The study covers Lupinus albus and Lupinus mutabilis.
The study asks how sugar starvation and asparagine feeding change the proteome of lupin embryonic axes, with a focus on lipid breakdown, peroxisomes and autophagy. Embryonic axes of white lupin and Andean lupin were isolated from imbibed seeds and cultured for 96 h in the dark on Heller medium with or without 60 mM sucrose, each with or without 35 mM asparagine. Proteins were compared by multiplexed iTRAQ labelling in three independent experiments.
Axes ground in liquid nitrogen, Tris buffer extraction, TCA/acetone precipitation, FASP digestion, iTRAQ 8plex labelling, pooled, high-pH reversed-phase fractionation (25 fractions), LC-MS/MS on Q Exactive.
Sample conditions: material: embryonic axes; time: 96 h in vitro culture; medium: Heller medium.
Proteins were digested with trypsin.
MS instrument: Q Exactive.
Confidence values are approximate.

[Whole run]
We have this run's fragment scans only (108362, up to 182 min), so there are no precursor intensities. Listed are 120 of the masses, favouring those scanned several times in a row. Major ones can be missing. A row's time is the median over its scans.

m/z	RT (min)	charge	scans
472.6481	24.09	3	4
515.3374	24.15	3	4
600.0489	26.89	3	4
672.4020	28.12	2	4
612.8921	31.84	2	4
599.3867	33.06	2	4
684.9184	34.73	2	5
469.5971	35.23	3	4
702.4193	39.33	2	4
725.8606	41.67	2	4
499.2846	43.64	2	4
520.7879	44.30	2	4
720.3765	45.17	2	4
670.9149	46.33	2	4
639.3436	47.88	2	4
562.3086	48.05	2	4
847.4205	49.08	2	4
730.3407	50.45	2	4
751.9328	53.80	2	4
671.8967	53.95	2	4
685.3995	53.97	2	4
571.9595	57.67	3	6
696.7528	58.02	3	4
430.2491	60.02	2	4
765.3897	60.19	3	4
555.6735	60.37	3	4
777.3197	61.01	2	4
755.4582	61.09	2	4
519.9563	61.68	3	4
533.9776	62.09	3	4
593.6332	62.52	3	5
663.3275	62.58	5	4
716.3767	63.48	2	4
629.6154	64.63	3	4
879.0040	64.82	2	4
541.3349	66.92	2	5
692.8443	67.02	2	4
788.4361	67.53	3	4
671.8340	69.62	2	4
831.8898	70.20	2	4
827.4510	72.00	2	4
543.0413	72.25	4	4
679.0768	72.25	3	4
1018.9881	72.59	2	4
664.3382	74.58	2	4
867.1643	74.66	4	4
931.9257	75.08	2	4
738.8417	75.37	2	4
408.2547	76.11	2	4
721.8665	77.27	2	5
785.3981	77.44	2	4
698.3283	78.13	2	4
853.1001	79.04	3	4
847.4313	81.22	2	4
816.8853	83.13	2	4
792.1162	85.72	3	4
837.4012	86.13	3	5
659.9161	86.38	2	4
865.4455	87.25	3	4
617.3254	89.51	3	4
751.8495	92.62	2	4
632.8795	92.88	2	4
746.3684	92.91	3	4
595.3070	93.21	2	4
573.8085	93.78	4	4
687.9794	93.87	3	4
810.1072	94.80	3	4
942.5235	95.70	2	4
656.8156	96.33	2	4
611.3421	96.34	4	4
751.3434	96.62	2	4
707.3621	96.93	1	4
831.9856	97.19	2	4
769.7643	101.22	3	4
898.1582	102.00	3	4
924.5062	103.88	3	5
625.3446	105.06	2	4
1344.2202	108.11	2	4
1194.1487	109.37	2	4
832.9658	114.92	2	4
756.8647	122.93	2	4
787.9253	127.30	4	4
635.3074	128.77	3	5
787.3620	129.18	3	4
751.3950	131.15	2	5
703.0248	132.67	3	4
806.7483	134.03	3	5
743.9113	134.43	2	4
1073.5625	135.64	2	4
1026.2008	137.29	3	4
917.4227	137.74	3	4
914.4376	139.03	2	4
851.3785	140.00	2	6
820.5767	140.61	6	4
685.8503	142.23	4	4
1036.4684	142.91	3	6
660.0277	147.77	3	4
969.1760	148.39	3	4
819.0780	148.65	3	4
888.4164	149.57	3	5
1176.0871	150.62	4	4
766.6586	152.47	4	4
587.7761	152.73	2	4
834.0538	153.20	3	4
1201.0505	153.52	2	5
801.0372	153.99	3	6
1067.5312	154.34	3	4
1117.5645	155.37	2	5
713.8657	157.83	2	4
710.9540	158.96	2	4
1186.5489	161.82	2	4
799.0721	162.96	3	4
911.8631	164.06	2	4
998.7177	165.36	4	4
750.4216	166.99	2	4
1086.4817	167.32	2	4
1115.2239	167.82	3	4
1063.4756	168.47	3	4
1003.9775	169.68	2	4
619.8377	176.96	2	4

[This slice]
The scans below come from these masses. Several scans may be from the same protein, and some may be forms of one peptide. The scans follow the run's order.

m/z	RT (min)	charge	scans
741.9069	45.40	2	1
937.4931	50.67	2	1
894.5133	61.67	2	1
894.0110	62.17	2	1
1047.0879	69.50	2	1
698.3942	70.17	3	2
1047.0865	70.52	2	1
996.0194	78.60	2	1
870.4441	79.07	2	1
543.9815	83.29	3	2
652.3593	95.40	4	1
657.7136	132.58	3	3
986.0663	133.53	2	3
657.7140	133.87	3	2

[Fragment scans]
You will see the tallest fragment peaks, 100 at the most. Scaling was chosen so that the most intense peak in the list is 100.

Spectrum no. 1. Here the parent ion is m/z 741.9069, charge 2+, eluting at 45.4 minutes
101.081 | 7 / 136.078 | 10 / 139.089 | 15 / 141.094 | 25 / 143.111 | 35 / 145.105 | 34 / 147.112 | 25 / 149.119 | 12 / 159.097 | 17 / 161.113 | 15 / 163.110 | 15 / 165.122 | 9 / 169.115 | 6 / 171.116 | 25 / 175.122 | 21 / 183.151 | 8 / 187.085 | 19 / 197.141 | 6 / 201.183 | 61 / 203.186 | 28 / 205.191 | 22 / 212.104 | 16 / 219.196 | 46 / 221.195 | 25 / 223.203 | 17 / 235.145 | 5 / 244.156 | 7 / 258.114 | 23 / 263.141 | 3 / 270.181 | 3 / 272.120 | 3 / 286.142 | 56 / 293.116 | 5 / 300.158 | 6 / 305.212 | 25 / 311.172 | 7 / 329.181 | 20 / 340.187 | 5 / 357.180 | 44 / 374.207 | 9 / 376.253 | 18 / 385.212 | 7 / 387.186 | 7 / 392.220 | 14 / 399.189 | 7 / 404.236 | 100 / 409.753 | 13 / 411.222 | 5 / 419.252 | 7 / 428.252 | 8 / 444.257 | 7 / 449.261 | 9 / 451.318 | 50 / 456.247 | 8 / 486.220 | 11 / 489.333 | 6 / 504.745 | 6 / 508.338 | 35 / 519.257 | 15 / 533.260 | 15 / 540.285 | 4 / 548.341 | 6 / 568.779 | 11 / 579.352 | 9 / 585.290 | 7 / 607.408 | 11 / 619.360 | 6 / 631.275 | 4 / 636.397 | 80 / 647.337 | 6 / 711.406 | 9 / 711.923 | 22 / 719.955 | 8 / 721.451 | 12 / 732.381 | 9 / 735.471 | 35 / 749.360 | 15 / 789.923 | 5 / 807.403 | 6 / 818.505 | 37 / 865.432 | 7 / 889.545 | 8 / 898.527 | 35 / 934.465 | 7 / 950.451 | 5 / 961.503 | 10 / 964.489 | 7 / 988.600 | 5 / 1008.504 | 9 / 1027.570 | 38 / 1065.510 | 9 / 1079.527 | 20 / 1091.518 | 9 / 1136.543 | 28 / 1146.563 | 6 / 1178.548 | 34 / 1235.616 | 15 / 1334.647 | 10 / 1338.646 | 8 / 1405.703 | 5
Interpretation: VADAVEYVGQK(+304.21)
Match confidence: 99%
Next best: none close
Marked peaks: 136.078 = imm. Y | 171.116 = b2+ | 286.142 = b3+ | 300.158 = int(AVE) | 305.212 = whole tag | 329.181 = a4+ | 357.180 = b4+ | 428.252 = a5+ | 451.318 = y1+ | 456.247 = b5+ | 585.290 = b6+ | 619.360 = y3-NH3+ | 636.397 = y3+ | 735.471 = y4+ | 898.527 = y5+ | 1027.570 = y6+

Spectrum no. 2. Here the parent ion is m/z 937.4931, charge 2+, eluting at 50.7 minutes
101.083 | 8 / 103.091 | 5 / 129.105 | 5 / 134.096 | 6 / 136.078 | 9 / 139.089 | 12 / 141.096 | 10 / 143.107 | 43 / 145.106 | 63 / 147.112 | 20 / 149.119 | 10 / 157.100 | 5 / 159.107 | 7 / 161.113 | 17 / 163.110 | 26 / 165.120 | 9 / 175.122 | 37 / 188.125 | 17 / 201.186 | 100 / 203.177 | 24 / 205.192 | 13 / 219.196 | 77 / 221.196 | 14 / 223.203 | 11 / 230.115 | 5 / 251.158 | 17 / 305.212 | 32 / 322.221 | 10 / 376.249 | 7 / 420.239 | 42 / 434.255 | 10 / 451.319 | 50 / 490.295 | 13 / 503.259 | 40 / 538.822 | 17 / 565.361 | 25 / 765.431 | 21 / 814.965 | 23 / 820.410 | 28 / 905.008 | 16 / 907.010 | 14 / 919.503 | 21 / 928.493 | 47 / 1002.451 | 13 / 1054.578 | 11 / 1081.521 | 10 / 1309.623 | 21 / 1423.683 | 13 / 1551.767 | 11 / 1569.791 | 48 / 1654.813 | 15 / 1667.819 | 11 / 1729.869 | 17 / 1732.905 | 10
Interpretation: (+304.21)-NATNDFNLDNK(+304.21)
Match confidence: 55%
Next best: none close
Marked peaks: 305.212 = whole tag | 451.319 = y1+ | 490.295 = b2+ | 565.361 = y2+ | 820.410 = b5+ | 928.493 = prec-H2O++ | 1054.578 = y6+ | 1081.521 = b7+ | 1309.623 = b9+ | 1423.683 = b10+

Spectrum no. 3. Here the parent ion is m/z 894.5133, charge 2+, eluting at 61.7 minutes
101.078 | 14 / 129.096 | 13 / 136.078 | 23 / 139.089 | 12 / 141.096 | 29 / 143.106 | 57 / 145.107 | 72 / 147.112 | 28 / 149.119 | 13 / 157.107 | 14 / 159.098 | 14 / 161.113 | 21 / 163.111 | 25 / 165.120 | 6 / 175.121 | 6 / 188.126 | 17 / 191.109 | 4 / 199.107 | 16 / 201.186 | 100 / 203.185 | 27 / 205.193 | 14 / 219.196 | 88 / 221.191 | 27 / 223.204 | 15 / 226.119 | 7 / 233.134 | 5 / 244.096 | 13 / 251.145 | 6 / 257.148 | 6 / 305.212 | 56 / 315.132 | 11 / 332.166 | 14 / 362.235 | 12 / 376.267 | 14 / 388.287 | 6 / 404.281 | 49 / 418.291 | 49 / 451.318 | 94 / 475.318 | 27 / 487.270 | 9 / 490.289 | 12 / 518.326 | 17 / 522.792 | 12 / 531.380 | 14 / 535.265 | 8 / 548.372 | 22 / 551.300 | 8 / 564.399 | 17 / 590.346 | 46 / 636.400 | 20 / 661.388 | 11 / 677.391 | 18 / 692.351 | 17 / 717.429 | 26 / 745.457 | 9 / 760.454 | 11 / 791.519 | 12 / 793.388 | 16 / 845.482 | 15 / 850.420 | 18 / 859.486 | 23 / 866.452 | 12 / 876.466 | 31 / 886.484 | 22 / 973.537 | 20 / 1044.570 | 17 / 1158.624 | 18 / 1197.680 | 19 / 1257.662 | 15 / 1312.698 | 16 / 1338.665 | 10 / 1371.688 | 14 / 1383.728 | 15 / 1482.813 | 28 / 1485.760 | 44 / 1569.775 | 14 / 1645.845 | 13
Interpretation: (+304.21)-VADAVEYVGQK(+304.21) isolated at M+1
Match confidence: 99%
Next best: none close
Marked peaks: 136.078 = imm. Y | 305.212 = whole tag | 404.281 = b1+ | 451.318 = y1+ | 475.318 = b2+ | 590.346 = b3+ | 636.400 = y3+ | 661.388 = b4+ | 760.454 = b5+ | 1197.680 = y8+ | 1312.698 = y9+

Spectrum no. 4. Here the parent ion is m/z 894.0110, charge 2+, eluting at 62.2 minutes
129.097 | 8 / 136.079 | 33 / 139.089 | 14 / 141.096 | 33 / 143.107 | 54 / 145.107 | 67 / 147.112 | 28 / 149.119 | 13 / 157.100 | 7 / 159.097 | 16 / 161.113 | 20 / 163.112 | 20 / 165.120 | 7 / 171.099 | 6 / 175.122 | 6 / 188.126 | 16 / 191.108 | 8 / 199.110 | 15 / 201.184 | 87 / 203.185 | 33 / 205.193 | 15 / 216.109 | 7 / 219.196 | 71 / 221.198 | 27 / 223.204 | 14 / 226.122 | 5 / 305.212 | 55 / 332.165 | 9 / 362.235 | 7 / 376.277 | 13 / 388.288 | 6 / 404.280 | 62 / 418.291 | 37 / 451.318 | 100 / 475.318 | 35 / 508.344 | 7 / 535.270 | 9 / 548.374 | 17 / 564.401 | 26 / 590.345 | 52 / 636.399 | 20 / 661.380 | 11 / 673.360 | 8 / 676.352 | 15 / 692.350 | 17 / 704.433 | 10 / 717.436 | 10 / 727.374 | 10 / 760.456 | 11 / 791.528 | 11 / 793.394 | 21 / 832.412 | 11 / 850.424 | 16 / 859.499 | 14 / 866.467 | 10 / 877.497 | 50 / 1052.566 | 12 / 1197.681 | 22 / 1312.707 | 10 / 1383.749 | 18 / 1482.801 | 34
Relative to scan 1, this peptide measures about 304.21 Da heavier. Shared peaks include that scan's y1+ and y3+. Shifted by that mass: scan 1's b2+ to 475.318, b3+ to 590.345, b4+ to 661.380, b5+ to 760.456.
Interpretation: (+304.21)-VADAVEYVGQK(+304.21)
Match confidence: 99%
Next best: none close
Marked peaks: 305.212 = whole tag | 404.280 = b1+ | 451.318 = y1+ | 475.318 = b2+ | 590.345 = b3+ | 636.399 = y3+ | 661.380 = b4+ | 760.456 = b5+ | 1052.566 = b7+ | 1197.681 = y8+ | 1312.707 = y9+ | 1383.749 = y10+

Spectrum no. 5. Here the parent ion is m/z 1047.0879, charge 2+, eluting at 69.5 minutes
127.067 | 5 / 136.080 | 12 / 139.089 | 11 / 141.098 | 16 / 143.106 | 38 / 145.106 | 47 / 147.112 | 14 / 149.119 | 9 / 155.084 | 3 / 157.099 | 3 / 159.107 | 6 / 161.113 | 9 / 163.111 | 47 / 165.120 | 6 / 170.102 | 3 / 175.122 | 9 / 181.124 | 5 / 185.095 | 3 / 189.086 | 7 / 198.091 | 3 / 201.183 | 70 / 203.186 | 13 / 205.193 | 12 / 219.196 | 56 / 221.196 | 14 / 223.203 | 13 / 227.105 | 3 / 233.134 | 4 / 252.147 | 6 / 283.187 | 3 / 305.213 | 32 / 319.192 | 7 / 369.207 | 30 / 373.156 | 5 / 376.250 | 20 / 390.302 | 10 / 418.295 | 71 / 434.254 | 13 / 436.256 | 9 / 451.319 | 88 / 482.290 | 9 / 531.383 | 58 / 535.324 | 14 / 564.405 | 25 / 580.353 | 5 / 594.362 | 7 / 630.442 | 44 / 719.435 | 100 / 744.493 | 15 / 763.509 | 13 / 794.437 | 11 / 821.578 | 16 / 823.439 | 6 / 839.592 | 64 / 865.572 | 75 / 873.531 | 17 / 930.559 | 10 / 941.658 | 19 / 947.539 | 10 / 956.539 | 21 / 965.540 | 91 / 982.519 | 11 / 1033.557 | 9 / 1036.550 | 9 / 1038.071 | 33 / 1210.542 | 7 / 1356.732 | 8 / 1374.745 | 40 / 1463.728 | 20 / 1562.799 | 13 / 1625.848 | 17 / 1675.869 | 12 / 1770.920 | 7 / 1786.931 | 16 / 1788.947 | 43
Interpretation: (+304.21)-LLVNEGDTVEPGNK(+304.21)
Match confidence: 99%
Next best: none close
Marked peaks: 305.213 = whole tag | 390.302 = a1+ | 418.295 = b1+ | 451.319 = y1+ | 531.383 = b2+ | 630.442 = b3+ | 719.435 = y4+ | 744.493 = b4+ | 873.531 = b5+ | 930.559 = b6+ | 947.539 = y6+ | 1038.071 = prec-H2O++ | 1356.732 = b10-H2O+ | 1374.745 = b10+ | 1463.728 = y11+ | 1562.799 = y12+ | 1625.848 = b13-NH3+ | 1675.869 = y13+

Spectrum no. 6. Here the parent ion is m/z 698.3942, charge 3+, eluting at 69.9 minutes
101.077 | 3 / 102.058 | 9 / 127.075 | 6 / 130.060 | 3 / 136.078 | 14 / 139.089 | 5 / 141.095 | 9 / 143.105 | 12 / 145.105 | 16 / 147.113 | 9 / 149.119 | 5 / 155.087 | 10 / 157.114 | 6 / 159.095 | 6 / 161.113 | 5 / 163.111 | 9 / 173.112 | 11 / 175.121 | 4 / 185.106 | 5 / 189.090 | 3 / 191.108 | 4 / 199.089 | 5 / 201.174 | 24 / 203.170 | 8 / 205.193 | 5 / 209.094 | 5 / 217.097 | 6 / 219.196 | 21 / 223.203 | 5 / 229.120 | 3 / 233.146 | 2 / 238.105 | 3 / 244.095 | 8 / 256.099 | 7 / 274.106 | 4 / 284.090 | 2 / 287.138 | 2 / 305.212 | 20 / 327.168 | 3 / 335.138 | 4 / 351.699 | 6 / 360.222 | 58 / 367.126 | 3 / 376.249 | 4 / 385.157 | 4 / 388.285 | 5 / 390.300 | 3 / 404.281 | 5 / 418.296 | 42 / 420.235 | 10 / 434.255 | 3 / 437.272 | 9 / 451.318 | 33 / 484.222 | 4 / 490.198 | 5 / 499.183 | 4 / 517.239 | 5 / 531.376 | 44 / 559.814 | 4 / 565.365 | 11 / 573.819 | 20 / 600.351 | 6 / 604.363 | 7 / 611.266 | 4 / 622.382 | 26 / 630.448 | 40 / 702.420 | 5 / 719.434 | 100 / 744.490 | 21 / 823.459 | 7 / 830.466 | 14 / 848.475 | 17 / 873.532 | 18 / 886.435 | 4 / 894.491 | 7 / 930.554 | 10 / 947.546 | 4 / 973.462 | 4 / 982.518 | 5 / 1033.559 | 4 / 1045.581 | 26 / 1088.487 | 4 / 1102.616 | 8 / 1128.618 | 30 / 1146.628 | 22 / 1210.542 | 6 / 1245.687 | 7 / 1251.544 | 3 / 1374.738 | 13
Same neutral mass as scan 5, in a different charge state and at about the same time. The peaks in common include that scan's b3+, b4+, b5+, b6+, b10+, y1+, y4+ and y6+.
Interpretation: (+304.21)-LLVNEGDTVEPGNK(+304.21)
Match confidence: 99%
Next best: none close
Marked peaks: 305.212 = whole tag | 360.222 = y4++ | 390.300 = a1+ | 418.296 = b1+ | 451.318 = y1+ | 531.376 = b2+ | 565.365 = y2+ | 622.382 = y3+ | 630.448 = b3+ | 719.434 = y4+ | 744.490 = b4+ | 830.466 = y5-H2O+ | 848.475 = y5+ | 873.532 = b5+ | 930.554 = b6+ | 947.546 = y6+ | 1045.581 = b7+ | 1128.618 = b8-H2O+ | 1146.628 = b8+ | 1245.687 = b9+ | 1374.738 = b10+

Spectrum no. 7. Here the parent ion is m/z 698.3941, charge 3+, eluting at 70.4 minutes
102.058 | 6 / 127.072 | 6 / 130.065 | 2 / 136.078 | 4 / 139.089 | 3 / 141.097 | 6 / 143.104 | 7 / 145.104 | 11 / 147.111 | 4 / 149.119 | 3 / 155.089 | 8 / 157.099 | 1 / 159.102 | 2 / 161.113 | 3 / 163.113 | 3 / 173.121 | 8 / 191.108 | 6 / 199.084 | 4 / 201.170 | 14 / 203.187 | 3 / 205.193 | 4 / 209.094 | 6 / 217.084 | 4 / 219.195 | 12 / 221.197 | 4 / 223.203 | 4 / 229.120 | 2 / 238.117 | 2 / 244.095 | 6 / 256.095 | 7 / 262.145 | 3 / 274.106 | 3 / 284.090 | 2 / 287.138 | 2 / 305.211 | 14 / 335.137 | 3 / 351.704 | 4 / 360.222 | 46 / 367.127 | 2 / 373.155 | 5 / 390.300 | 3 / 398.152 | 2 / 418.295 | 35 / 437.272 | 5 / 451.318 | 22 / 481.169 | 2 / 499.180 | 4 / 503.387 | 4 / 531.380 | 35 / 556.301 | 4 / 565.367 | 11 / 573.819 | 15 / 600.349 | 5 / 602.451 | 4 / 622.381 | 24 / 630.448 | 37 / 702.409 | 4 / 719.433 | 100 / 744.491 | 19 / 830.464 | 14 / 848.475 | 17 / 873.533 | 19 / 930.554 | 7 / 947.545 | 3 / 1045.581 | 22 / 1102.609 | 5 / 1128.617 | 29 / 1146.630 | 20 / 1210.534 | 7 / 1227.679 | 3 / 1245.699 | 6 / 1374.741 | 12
The same precursor as scan 6. Recurring here: scan 6's b9+, b10+, y1+, y3+, y4+, y4++, y5+ and y6+.
Interpretation: (+304.21)-LLVNEGDTVEPGNK(+304.21)
Match confidence: 99%
Next best: none close
Marked peaks: 229.120 = int(VE) | 305.211 = whole tag | 351.704 = y4-NH3++ | 360.222 = y4++ | 390.300 = a1+ | 418.295 = b1+ | 451.318 = y1+ | 503.387 = a2+ | 531.380 = b2+ | 602.451 = a3+ | 622.381 = y3+ | 630.448 = b3+ | 702.409 = y4-NH3+ | 719.433 = y4+ | 744.491 = b4+ | 830.464 = y5-H2O+ | 848.475 = y5+ | 873.533 = b5+ | 930.554 = b6+ | 947.545 = y6+ | 1045.581 = b7+ | 1128.617 = b8-H2O+ | 1146.630 = b8+ | 1227.679 = b9-H2O+ | 1245.699 = b9+ | 1374.741 = b10+

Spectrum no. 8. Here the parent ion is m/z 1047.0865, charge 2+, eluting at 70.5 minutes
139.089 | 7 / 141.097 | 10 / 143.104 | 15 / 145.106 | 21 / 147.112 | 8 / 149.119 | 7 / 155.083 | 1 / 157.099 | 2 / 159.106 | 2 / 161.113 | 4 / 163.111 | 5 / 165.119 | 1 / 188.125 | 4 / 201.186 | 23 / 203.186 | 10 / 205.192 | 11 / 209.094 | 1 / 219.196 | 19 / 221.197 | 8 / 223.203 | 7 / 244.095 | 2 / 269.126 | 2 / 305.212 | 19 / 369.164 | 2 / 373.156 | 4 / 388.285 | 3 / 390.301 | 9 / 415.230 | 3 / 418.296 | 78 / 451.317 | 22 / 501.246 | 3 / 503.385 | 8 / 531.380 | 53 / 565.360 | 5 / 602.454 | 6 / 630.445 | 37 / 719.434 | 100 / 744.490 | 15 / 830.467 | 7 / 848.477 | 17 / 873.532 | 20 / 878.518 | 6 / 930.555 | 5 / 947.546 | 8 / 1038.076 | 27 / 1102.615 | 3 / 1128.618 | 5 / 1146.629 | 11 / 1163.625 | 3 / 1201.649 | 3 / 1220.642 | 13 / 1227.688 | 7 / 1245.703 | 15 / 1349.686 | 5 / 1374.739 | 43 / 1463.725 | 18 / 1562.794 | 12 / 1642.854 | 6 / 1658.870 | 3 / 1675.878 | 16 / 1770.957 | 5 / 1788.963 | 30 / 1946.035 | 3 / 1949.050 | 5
Same neutral mass as scan 7, in a different charge state and at about the same time. The peaks in common include scan 7's b6+, b8+, b9+, b10+, y1+, y4+, y5+ and y6+.
Interpretation: (+304.21)-LLVNEGDTVEPGNK(+304.21)
Match confidence: 99%
Next best: none close
Marked peaks: 244.095 = int(NE) | 269.126 = int(PGN) | 305.212 = whole tag | 390.301 = a1+ | 418.296 = b1+ | 451.317 = y1+ | 503.385 = a2+ | 531.380 = b2+ | 565.360 = y2+ | 602.454 = a3+ | 630.445 = b3+ | 719.434 = y4+ | 744.490 = b4+ | 830.467 = y5-H2O+ | 848.477 = y5+ | 873.532 = b5+ | 930.555 = b6+ | 947.546 = y6+ | 1038.076 = prec-H2O++ | 1128.618 = b8-H2O+ | 1146.629 = b8+ | 1163.625 = y8+ | 1220.642 = y9+ | 1227.688 = b9-H2O+ | 1245.703 = b9+ | 1349.686 = y10+ | 1374.739 = b10+ | 1463.725 = y11+ | 1562.794 = y12+ | 1642.854 = b13+ | 1675.878 = y13+

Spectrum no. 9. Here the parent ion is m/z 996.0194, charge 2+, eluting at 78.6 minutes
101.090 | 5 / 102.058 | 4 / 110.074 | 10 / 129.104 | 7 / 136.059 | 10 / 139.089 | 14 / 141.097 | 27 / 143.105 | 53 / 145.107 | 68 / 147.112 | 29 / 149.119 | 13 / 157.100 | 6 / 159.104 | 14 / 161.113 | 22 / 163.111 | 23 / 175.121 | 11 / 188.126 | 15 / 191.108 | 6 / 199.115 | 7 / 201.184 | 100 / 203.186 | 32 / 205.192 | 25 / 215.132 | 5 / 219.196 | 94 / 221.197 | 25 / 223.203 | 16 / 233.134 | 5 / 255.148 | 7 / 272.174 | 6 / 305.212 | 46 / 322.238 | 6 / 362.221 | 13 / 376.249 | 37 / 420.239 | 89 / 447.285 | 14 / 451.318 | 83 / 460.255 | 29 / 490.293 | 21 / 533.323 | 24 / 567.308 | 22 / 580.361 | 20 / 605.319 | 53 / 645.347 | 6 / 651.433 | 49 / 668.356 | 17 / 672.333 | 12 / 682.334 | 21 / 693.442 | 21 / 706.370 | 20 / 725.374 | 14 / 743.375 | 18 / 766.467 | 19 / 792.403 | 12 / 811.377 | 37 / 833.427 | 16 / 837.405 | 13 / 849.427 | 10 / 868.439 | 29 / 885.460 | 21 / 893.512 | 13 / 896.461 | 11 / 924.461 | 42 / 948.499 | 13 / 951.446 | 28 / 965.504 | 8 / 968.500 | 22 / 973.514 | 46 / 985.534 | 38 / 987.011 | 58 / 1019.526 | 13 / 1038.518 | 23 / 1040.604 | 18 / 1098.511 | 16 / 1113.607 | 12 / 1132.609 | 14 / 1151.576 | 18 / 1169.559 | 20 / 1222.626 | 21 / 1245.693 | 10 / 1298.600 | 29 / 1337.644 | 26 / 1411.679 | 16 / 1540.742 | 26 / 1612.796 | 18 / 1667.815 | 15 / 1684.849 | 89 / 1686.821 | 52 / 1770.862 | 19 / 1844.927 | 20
Interpretation: (+304.21)-NADTMNFAEIEK(+304.21)
Match confidence: 98%
Next best: none close
Marked peaks: 305.212 = whole tag | 451.318 = y1+ | 490.293 = b2+ | 580.361 = y2+ | 605.319 = b3+ | 693.442 = y3+ | 706.370 = b4+ | 837.405 = b5+ | 893.512 = y5+ | 951.446 = b6+ | 987.011 = prec-H2O++ | 1040.604 = y6+ | 1098.511 = b7+ | 1169.559 = b8+ | 1298.600 = b9+ | 1411.679 = b10+ | 1540.742 = b11+

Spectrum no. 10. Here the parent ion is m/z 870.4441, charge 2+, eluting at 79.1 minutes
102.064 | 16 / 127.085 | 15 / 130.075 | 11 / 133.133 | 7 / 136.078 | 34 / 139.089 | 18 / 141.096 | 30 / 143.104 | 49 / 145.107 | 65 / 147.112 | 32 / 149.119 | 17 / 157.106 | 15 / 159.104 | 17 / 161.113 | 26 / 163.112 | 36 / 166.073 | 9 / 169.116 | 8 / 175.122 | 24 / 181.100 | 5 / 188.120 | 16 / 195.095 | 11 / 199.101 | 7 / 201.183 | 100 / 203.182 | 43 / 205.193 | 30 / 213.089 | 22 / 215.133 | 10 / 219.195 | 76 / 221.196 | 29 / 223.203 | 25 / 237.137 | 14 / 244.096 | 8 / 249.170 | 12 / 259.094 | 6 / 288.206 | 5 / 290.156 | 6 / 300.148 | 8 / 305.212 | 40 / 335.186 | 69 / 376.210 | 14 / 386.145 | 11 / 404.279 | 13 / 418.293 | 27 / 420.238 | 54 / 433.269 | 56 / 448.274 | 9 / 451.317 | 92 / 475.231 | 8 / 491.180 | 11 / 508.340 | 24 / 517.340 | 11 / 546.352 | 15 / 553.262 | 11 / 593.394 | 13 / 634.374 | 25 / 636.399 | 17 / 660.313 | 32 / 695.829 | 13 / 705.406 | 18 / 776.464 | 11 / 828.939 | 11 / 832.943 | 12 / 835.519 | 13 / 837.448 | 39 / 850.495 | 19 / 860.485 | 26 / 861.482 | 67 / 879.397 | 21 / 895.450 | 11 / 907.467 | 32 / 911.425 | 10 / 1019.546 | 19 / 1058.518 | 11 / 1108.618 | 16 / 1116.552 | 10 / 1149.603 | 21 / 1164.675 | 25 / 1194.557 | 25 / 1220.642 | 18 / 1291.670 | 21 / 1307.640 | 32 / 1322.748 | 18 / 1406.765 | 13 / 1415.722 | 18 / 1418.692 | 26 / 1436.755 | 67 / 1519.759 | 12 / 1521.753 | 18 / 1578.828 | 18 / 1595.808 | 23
Interpretation: no peptide assigned

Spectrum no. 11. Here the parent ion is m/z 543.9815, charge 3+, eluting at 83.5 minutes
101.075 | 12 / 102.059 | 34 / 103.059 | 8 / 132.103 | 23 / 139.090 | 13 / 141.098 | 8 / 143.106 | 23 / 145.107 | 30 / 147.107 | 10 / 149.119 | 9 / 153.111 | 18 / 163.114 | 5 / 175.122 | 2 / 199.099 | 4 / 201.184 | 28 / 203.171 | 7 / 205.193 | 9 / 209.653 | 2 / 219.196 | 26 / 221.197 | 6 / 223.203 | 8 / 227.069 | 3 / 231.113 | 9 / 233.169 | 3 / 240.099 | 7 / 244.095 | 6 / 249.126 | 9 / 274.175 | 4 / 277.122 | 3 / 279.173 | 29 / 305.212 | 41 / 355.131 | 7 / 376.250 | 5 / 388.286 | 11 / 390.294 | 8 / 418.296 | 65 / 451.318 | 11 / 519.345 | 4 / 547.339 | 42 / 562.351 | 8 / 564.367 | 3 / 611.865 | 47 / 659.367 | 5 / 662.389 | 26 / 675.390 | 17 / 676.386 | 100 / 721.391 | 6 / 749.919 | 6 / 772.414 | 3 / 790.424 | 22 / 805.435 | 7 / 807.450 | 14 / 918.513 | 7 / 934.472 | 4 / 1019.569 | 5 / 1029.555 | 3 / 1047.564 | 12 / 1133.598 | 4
Interpretation: (+304.21)-LEQDK(+304.21)EFL
Match confidence: 99%
Next best: none close
Marked peaks: 132.103 = y1+ | 279.173 = y2+ | 305.212 = whole tag | 418.296 = b1+ | 519.345 = a2+ | 547.339 = b2+ | 562.351 = int(K(+304.21)E) | 611.865 = b5++ | 675.390 = b3+ | 676.386 = b6++ | 749.919 = b7++ | 772.414 = b4-H2O+ | 790.424 = b4+ | 805.435 = int(EQDK(+304.21))

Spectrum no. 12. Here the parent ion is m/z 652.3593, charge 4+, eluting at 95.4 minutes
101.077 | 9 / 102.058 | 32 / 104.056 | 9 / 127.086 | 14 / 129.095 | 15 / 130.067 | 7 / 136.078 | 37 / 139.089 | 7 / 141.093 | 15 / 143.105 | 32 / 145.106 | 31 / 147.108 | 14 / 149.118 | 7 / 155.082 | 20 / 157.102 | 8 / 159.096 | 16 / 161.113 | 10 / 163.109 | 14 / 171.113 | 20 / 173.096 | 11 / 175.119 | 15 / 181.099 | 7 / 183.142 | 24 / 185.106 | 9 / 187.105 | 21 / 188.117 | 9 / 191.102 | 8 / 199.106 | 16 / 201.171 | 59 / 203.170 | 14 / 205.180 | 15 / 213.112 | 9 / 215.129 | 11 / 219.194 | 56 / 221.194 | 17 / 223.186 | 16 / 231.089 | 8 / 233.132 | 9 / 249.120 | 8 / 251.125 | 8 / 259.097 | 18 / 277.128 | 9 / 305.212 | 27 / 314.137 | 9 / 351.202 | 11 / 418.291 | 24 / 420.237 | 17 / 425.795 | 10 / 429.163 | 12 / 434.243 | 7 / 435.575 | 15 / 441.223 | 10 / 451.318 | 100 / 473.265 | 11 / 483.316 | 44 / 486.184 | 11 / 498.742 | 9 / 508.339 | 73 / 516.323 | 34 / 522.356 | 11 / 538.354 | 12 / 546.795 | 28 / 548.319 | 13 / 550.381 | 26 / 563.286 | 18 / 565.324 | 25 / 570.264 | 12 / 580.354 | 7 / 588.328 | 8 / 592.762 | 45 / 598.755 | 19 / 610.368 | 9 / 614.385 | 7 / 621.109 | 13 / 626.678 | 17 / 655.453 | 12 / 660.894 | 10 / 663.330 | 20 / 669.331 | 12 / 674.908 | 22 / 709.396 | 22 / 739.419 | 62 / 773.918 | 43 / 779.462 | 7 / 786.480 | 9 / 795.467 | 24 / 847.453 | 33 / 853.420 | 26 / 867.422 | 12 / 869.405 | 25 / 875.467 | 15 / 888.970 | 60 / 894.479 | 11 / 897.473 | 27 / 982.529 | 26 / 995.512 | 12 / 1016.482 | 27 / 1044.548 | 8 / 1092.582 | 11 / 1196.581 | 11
Interpretation: (+304.21)-LK(+304.21)DPTGQELFEAVEHER
Match confidence: 90%
Next best: none close
Marked peaks: 175.119 = y1+ | 305.212 = whole tag | 418.291 = b1+ | 425.795 = b2++ | 441.223 = y3+ | 483.316 = b3++ | 570.264 = y4+ | 669.331 = y5+ | 674.908 = b7++ | 739.419 = b8++ | 869.405 = y7+ | 1016.482 = y8+

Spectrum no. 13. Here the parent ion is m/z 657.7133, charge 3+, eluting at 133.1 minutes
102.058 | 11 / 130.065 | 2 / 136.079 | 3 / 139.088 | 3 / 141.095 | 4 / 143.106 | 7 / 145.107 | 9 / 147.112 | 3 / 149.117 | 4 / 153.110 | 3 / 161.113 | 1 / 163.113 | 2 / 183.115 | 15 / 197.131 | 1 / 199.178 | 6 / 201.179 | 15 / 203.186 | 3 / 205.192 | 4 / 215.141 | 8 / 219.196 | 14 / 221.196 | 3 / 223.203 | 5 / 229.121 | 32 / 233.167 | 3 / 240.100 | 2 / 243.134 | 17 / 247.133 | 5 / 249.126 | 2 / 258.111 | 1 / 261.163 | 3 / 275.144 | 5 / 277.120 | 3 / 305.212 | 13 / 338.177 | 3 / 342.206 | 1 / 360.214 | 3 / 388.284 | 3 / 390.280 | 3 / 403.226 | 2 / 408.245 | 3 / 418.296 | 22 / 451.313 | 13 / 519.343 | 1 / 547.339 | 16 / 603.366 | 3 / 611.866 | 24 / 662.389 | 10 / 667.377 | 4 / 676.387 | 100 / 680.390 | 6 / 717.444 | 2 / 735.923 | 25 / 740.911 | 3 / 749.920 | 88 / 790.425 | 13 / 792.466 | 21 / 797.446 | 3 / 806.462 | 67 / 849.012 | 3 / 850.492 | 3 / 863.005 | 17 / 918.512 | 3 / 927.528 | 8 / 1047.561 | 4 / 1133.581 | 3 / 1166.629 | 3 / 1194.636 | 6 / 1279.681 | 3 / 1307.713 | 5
Against scan 11, this peptide measures about 341.20 Da heavier. Recurring here: scan 11's b1+, b2+, b4+, b5++, b6++ and b7++.
Interpretation: (+304.21)-LEQDK(+304.21)EFLLEV
Match confidence: 99%
Next best: none close
Marked peaks: 229.121 = y2-H2O+ | 243.134 = int(LE) | 277.120 = int(EF) | 305.212 = whole tag | 342.206 = y3-H2O+ | 360.214 = y3+ | 418.296 = b1+ | 519.343 = a2+ | 547.339 = b2+ | 611.866 = b5++ | 667.377 = b6-H2O++ | 676.387 = b6++ | 740.911 = b7-H2O++ | 749.920 = b7++ | 790.425 = b4+ | 806.462 = b8++ | 863.005 = b9++ | 927.528 = b10++

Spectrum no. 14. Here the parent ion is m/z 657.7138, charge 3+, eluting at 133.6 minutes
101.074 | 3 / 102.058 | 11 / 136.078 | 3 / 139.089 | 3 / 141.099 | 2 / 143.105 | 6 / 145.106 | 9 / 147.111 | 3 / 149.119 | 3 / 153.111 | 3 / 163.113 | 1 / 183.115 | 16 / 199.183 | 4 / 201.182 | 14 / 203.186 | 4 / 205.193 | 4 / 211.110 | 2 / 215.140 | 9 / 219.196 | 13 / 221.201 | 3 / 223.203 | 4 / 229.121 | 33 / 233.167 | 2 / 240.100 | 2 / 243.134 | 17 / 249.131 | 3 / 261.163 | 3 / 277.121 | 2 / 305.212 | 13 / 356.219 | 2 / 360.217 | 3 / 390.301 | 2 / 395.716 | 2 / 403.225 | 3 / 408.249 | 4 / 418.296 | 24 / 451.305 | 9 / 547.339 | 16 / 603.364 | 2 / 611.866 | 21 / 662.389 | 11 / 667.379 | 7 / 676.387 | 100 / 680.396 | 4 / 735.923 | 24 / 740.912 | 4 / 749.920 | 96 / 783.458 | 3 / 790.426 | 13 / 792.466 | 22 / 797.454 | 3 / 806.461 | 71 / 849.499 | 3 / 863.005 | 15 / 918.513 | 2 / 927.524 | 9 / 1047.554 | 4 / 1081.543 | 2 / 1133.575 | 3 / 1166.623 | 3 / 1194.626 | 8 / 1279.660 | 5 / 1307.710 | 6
Same precursor as scan 13. Recurring here: that scan's b2+, b4+, b5++, b6++, b7++, b8++, b9++ and b10++.
Interpretation: (+304.21)-LEQDK(+304.21)EFLLEV
Match confidence: 99%
Next best: none close
Marked peaks: 215.140 = int(LE-CO) | 229.121 = y2-H2O+ | 243.134 = int(LE) | 305.212 = whole tag | 356.219 = int(LLE) | 390.301 = a1+ | 418.296 = b1+ | 547.339 = b2+ | 611.866 = b5++ | 667.379 = b6-H2O++ | 676.387 = b6++ | 740.912 = b7-H2O++ | 749.920 = b7++ | 790.426 = b4+ | 797.454 = b8-H2O++ | 806.461 = b8++ | 863.005 = b9++ | 918.513 = b10-H2O++ | 927.524 = b10++

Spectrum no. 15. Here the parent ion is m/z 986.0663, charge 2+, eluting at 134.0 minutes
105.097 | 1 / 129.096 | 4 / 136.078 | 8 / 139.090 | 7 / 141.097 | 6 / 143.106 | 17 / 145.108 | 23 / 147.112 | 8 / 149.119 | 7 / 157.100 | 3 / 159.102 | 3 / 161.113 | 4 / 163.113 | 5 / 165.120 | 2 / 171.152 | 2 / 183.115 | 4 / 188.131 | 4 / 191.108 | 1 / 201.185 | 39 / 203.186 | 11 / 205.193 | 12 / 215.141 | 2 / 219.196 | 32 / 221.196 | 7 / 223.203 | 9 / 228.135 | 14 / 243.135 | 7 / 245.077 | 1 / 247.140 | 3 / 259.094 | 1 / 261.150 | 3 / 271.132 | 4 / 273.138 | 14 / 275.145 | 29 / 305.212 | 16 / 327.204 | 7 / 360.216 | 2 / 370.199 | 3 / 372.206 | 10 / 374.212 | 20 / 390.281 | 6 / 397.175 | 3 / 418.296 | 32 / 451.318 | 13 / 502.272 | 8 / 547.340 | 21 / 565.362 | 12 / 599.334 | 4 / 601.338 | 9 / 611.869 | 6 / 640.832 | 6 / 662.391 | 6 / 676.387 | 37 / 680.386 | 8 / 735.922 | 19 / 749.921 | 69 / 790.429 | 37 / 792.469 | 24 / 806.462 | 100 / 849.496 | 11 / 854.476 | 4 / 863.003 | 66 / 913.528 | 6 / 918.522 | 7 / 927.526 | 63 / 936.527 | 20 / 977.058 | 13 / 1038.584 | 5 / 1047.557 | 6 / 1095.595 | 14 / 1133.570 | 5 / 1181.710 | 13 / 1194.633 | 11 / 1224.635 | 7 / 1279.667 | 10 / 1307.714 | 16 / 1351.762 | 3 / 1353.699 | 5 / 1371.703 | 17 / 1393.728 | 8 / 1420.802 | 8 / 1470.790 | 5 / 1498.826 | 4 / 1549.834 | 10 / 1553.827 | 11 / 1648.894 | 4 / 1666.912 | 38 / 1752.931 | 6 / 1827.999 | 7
Same neutral mass as scan 13, in a different charge state. Recurring here: scan 13's b4+, b5++, b6++, b7++, b8++, b9++, b10++ and y3+.
Interpretation: (+304.21)-LEQDK(+304.21)EFLLEV
Match confidence: 99%
Next best: none close
Marked peaks: 243.135 = int(LE) | 305.212 = whole tag | 360.216 = y3+ | 418.296 = b1+ | 547.340 = b2+ | 611.869 = b5++ | 676.387 = b6++ | 749.921 = b7++ | 790.429 = b4+ | 806.462 = b8++ | 854.476 = b9-NH3++ | 863.003 = b9++ | 918.522 = b10-H2O++ | 927.526 = b10++ | 977.058 = prec-H2O++ | 1181.710 = y7+ | 1351.762 = b6+ | 1498.826 = b7+ | 1553.827 = y10+

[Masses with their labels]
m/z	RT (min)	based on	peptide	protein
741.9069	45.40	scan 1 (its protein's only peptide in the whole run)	VADAVEYVGQK(+304.21)	Putative oleosin (A0A6A4QEG7) (rests on one peptide)
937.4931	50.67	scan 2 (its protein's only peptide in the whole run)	(+304.21)-NATNDFNLDNK(+304.21) (uncertain)	non-specific serine/threonine protein kinase (A0A6A4QQR4), if the peptide is right (rests on one peptide)
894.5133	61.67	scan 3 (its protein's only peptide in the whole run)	(+304.21)-VADAVEYVGQK(+304.21) isolated at M+1	Putative oleosin (A0A6A4QEG7) (rests on one peptide)
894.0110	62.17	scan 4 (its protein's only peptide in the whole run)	(+304.21)-VADAVEYVGQK(+304.21)	Putative oleosin (A0A6A4QEG7) (rests on one peptide)
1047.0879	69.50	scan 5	(+304.21)-LLVNEGDTVEPGNK(+304.21)	dihydrolipoyllysine-residue succinyltransferase (A0A6A5M8S7)
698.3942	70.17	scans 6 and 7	(+304.21)-LLVNEGDTVEPGNK(+304.21)	dihydrolipoyllysine-residue succinyltransferase (A0A6A5M8S7)
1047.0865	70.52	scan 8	(+304.21)-LLVNEGDTVEPGNK(+304.21)	dihydrolipoyllysine-residue succinyltransferase (A0A6A5M8S7)
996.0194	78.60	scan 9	(+304.21)-NADTMNFAEIEK(+304.21)	dihydrolipoyllysine-residue succinyltransferase (A0A6A5M8S7)
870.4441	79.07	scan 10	no label	-
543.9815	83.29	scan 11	(+304.21)-LEQDK(+304.21)EFL	Putative shikimate O-hydroxycinnamoyltransferase (A0A6A4QTJ4)
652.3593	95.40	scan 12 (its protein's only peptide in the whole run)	(+304.21)-LK(+304.21)DPTGQELFEAVEHER	RING-type E3 ubiquitin transferase (A0AAV1WMQ2) (rests on one peptide)
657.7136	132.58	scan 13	(+304.21)-LEQDK(+304.21)EFLLEV	Putative shikimate O-hydroxycinnamoyltransferase (A0A6A4QTJ4)
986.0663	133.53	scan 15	(+304.21)-LEQDK(+304.21)EFLLEV	Putative shikimate O-hydroxycinnamoyltransferase (A0A6A4QTJ4)
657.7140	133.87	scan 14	(+304.21)-LEQDK(+304.21)EFLLEV	Putative shikimate O-hydroxycinnamoyltransferase (A0A6A4QTJ4)

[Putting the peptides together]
- Scans 5, 6, 7, 8 and 9: 2 peptides of dihydrolipoyllysine-residue succinyltransferase (Lalb_Chr04g0248311, A0A6A5M8S7, Lupinus albus). These scans cover residues 152-165 and 346-357 of its 465 residues.
- Scans 11, 13, 14 and 15: 2 peptides of Putative shikimate O-hydroxycinnamoyltransferase (Lalb_Chr03g0034761, A0A6A4QTJ4, Lupinus albus). These scans cover residues 474-484 of its 484 residues.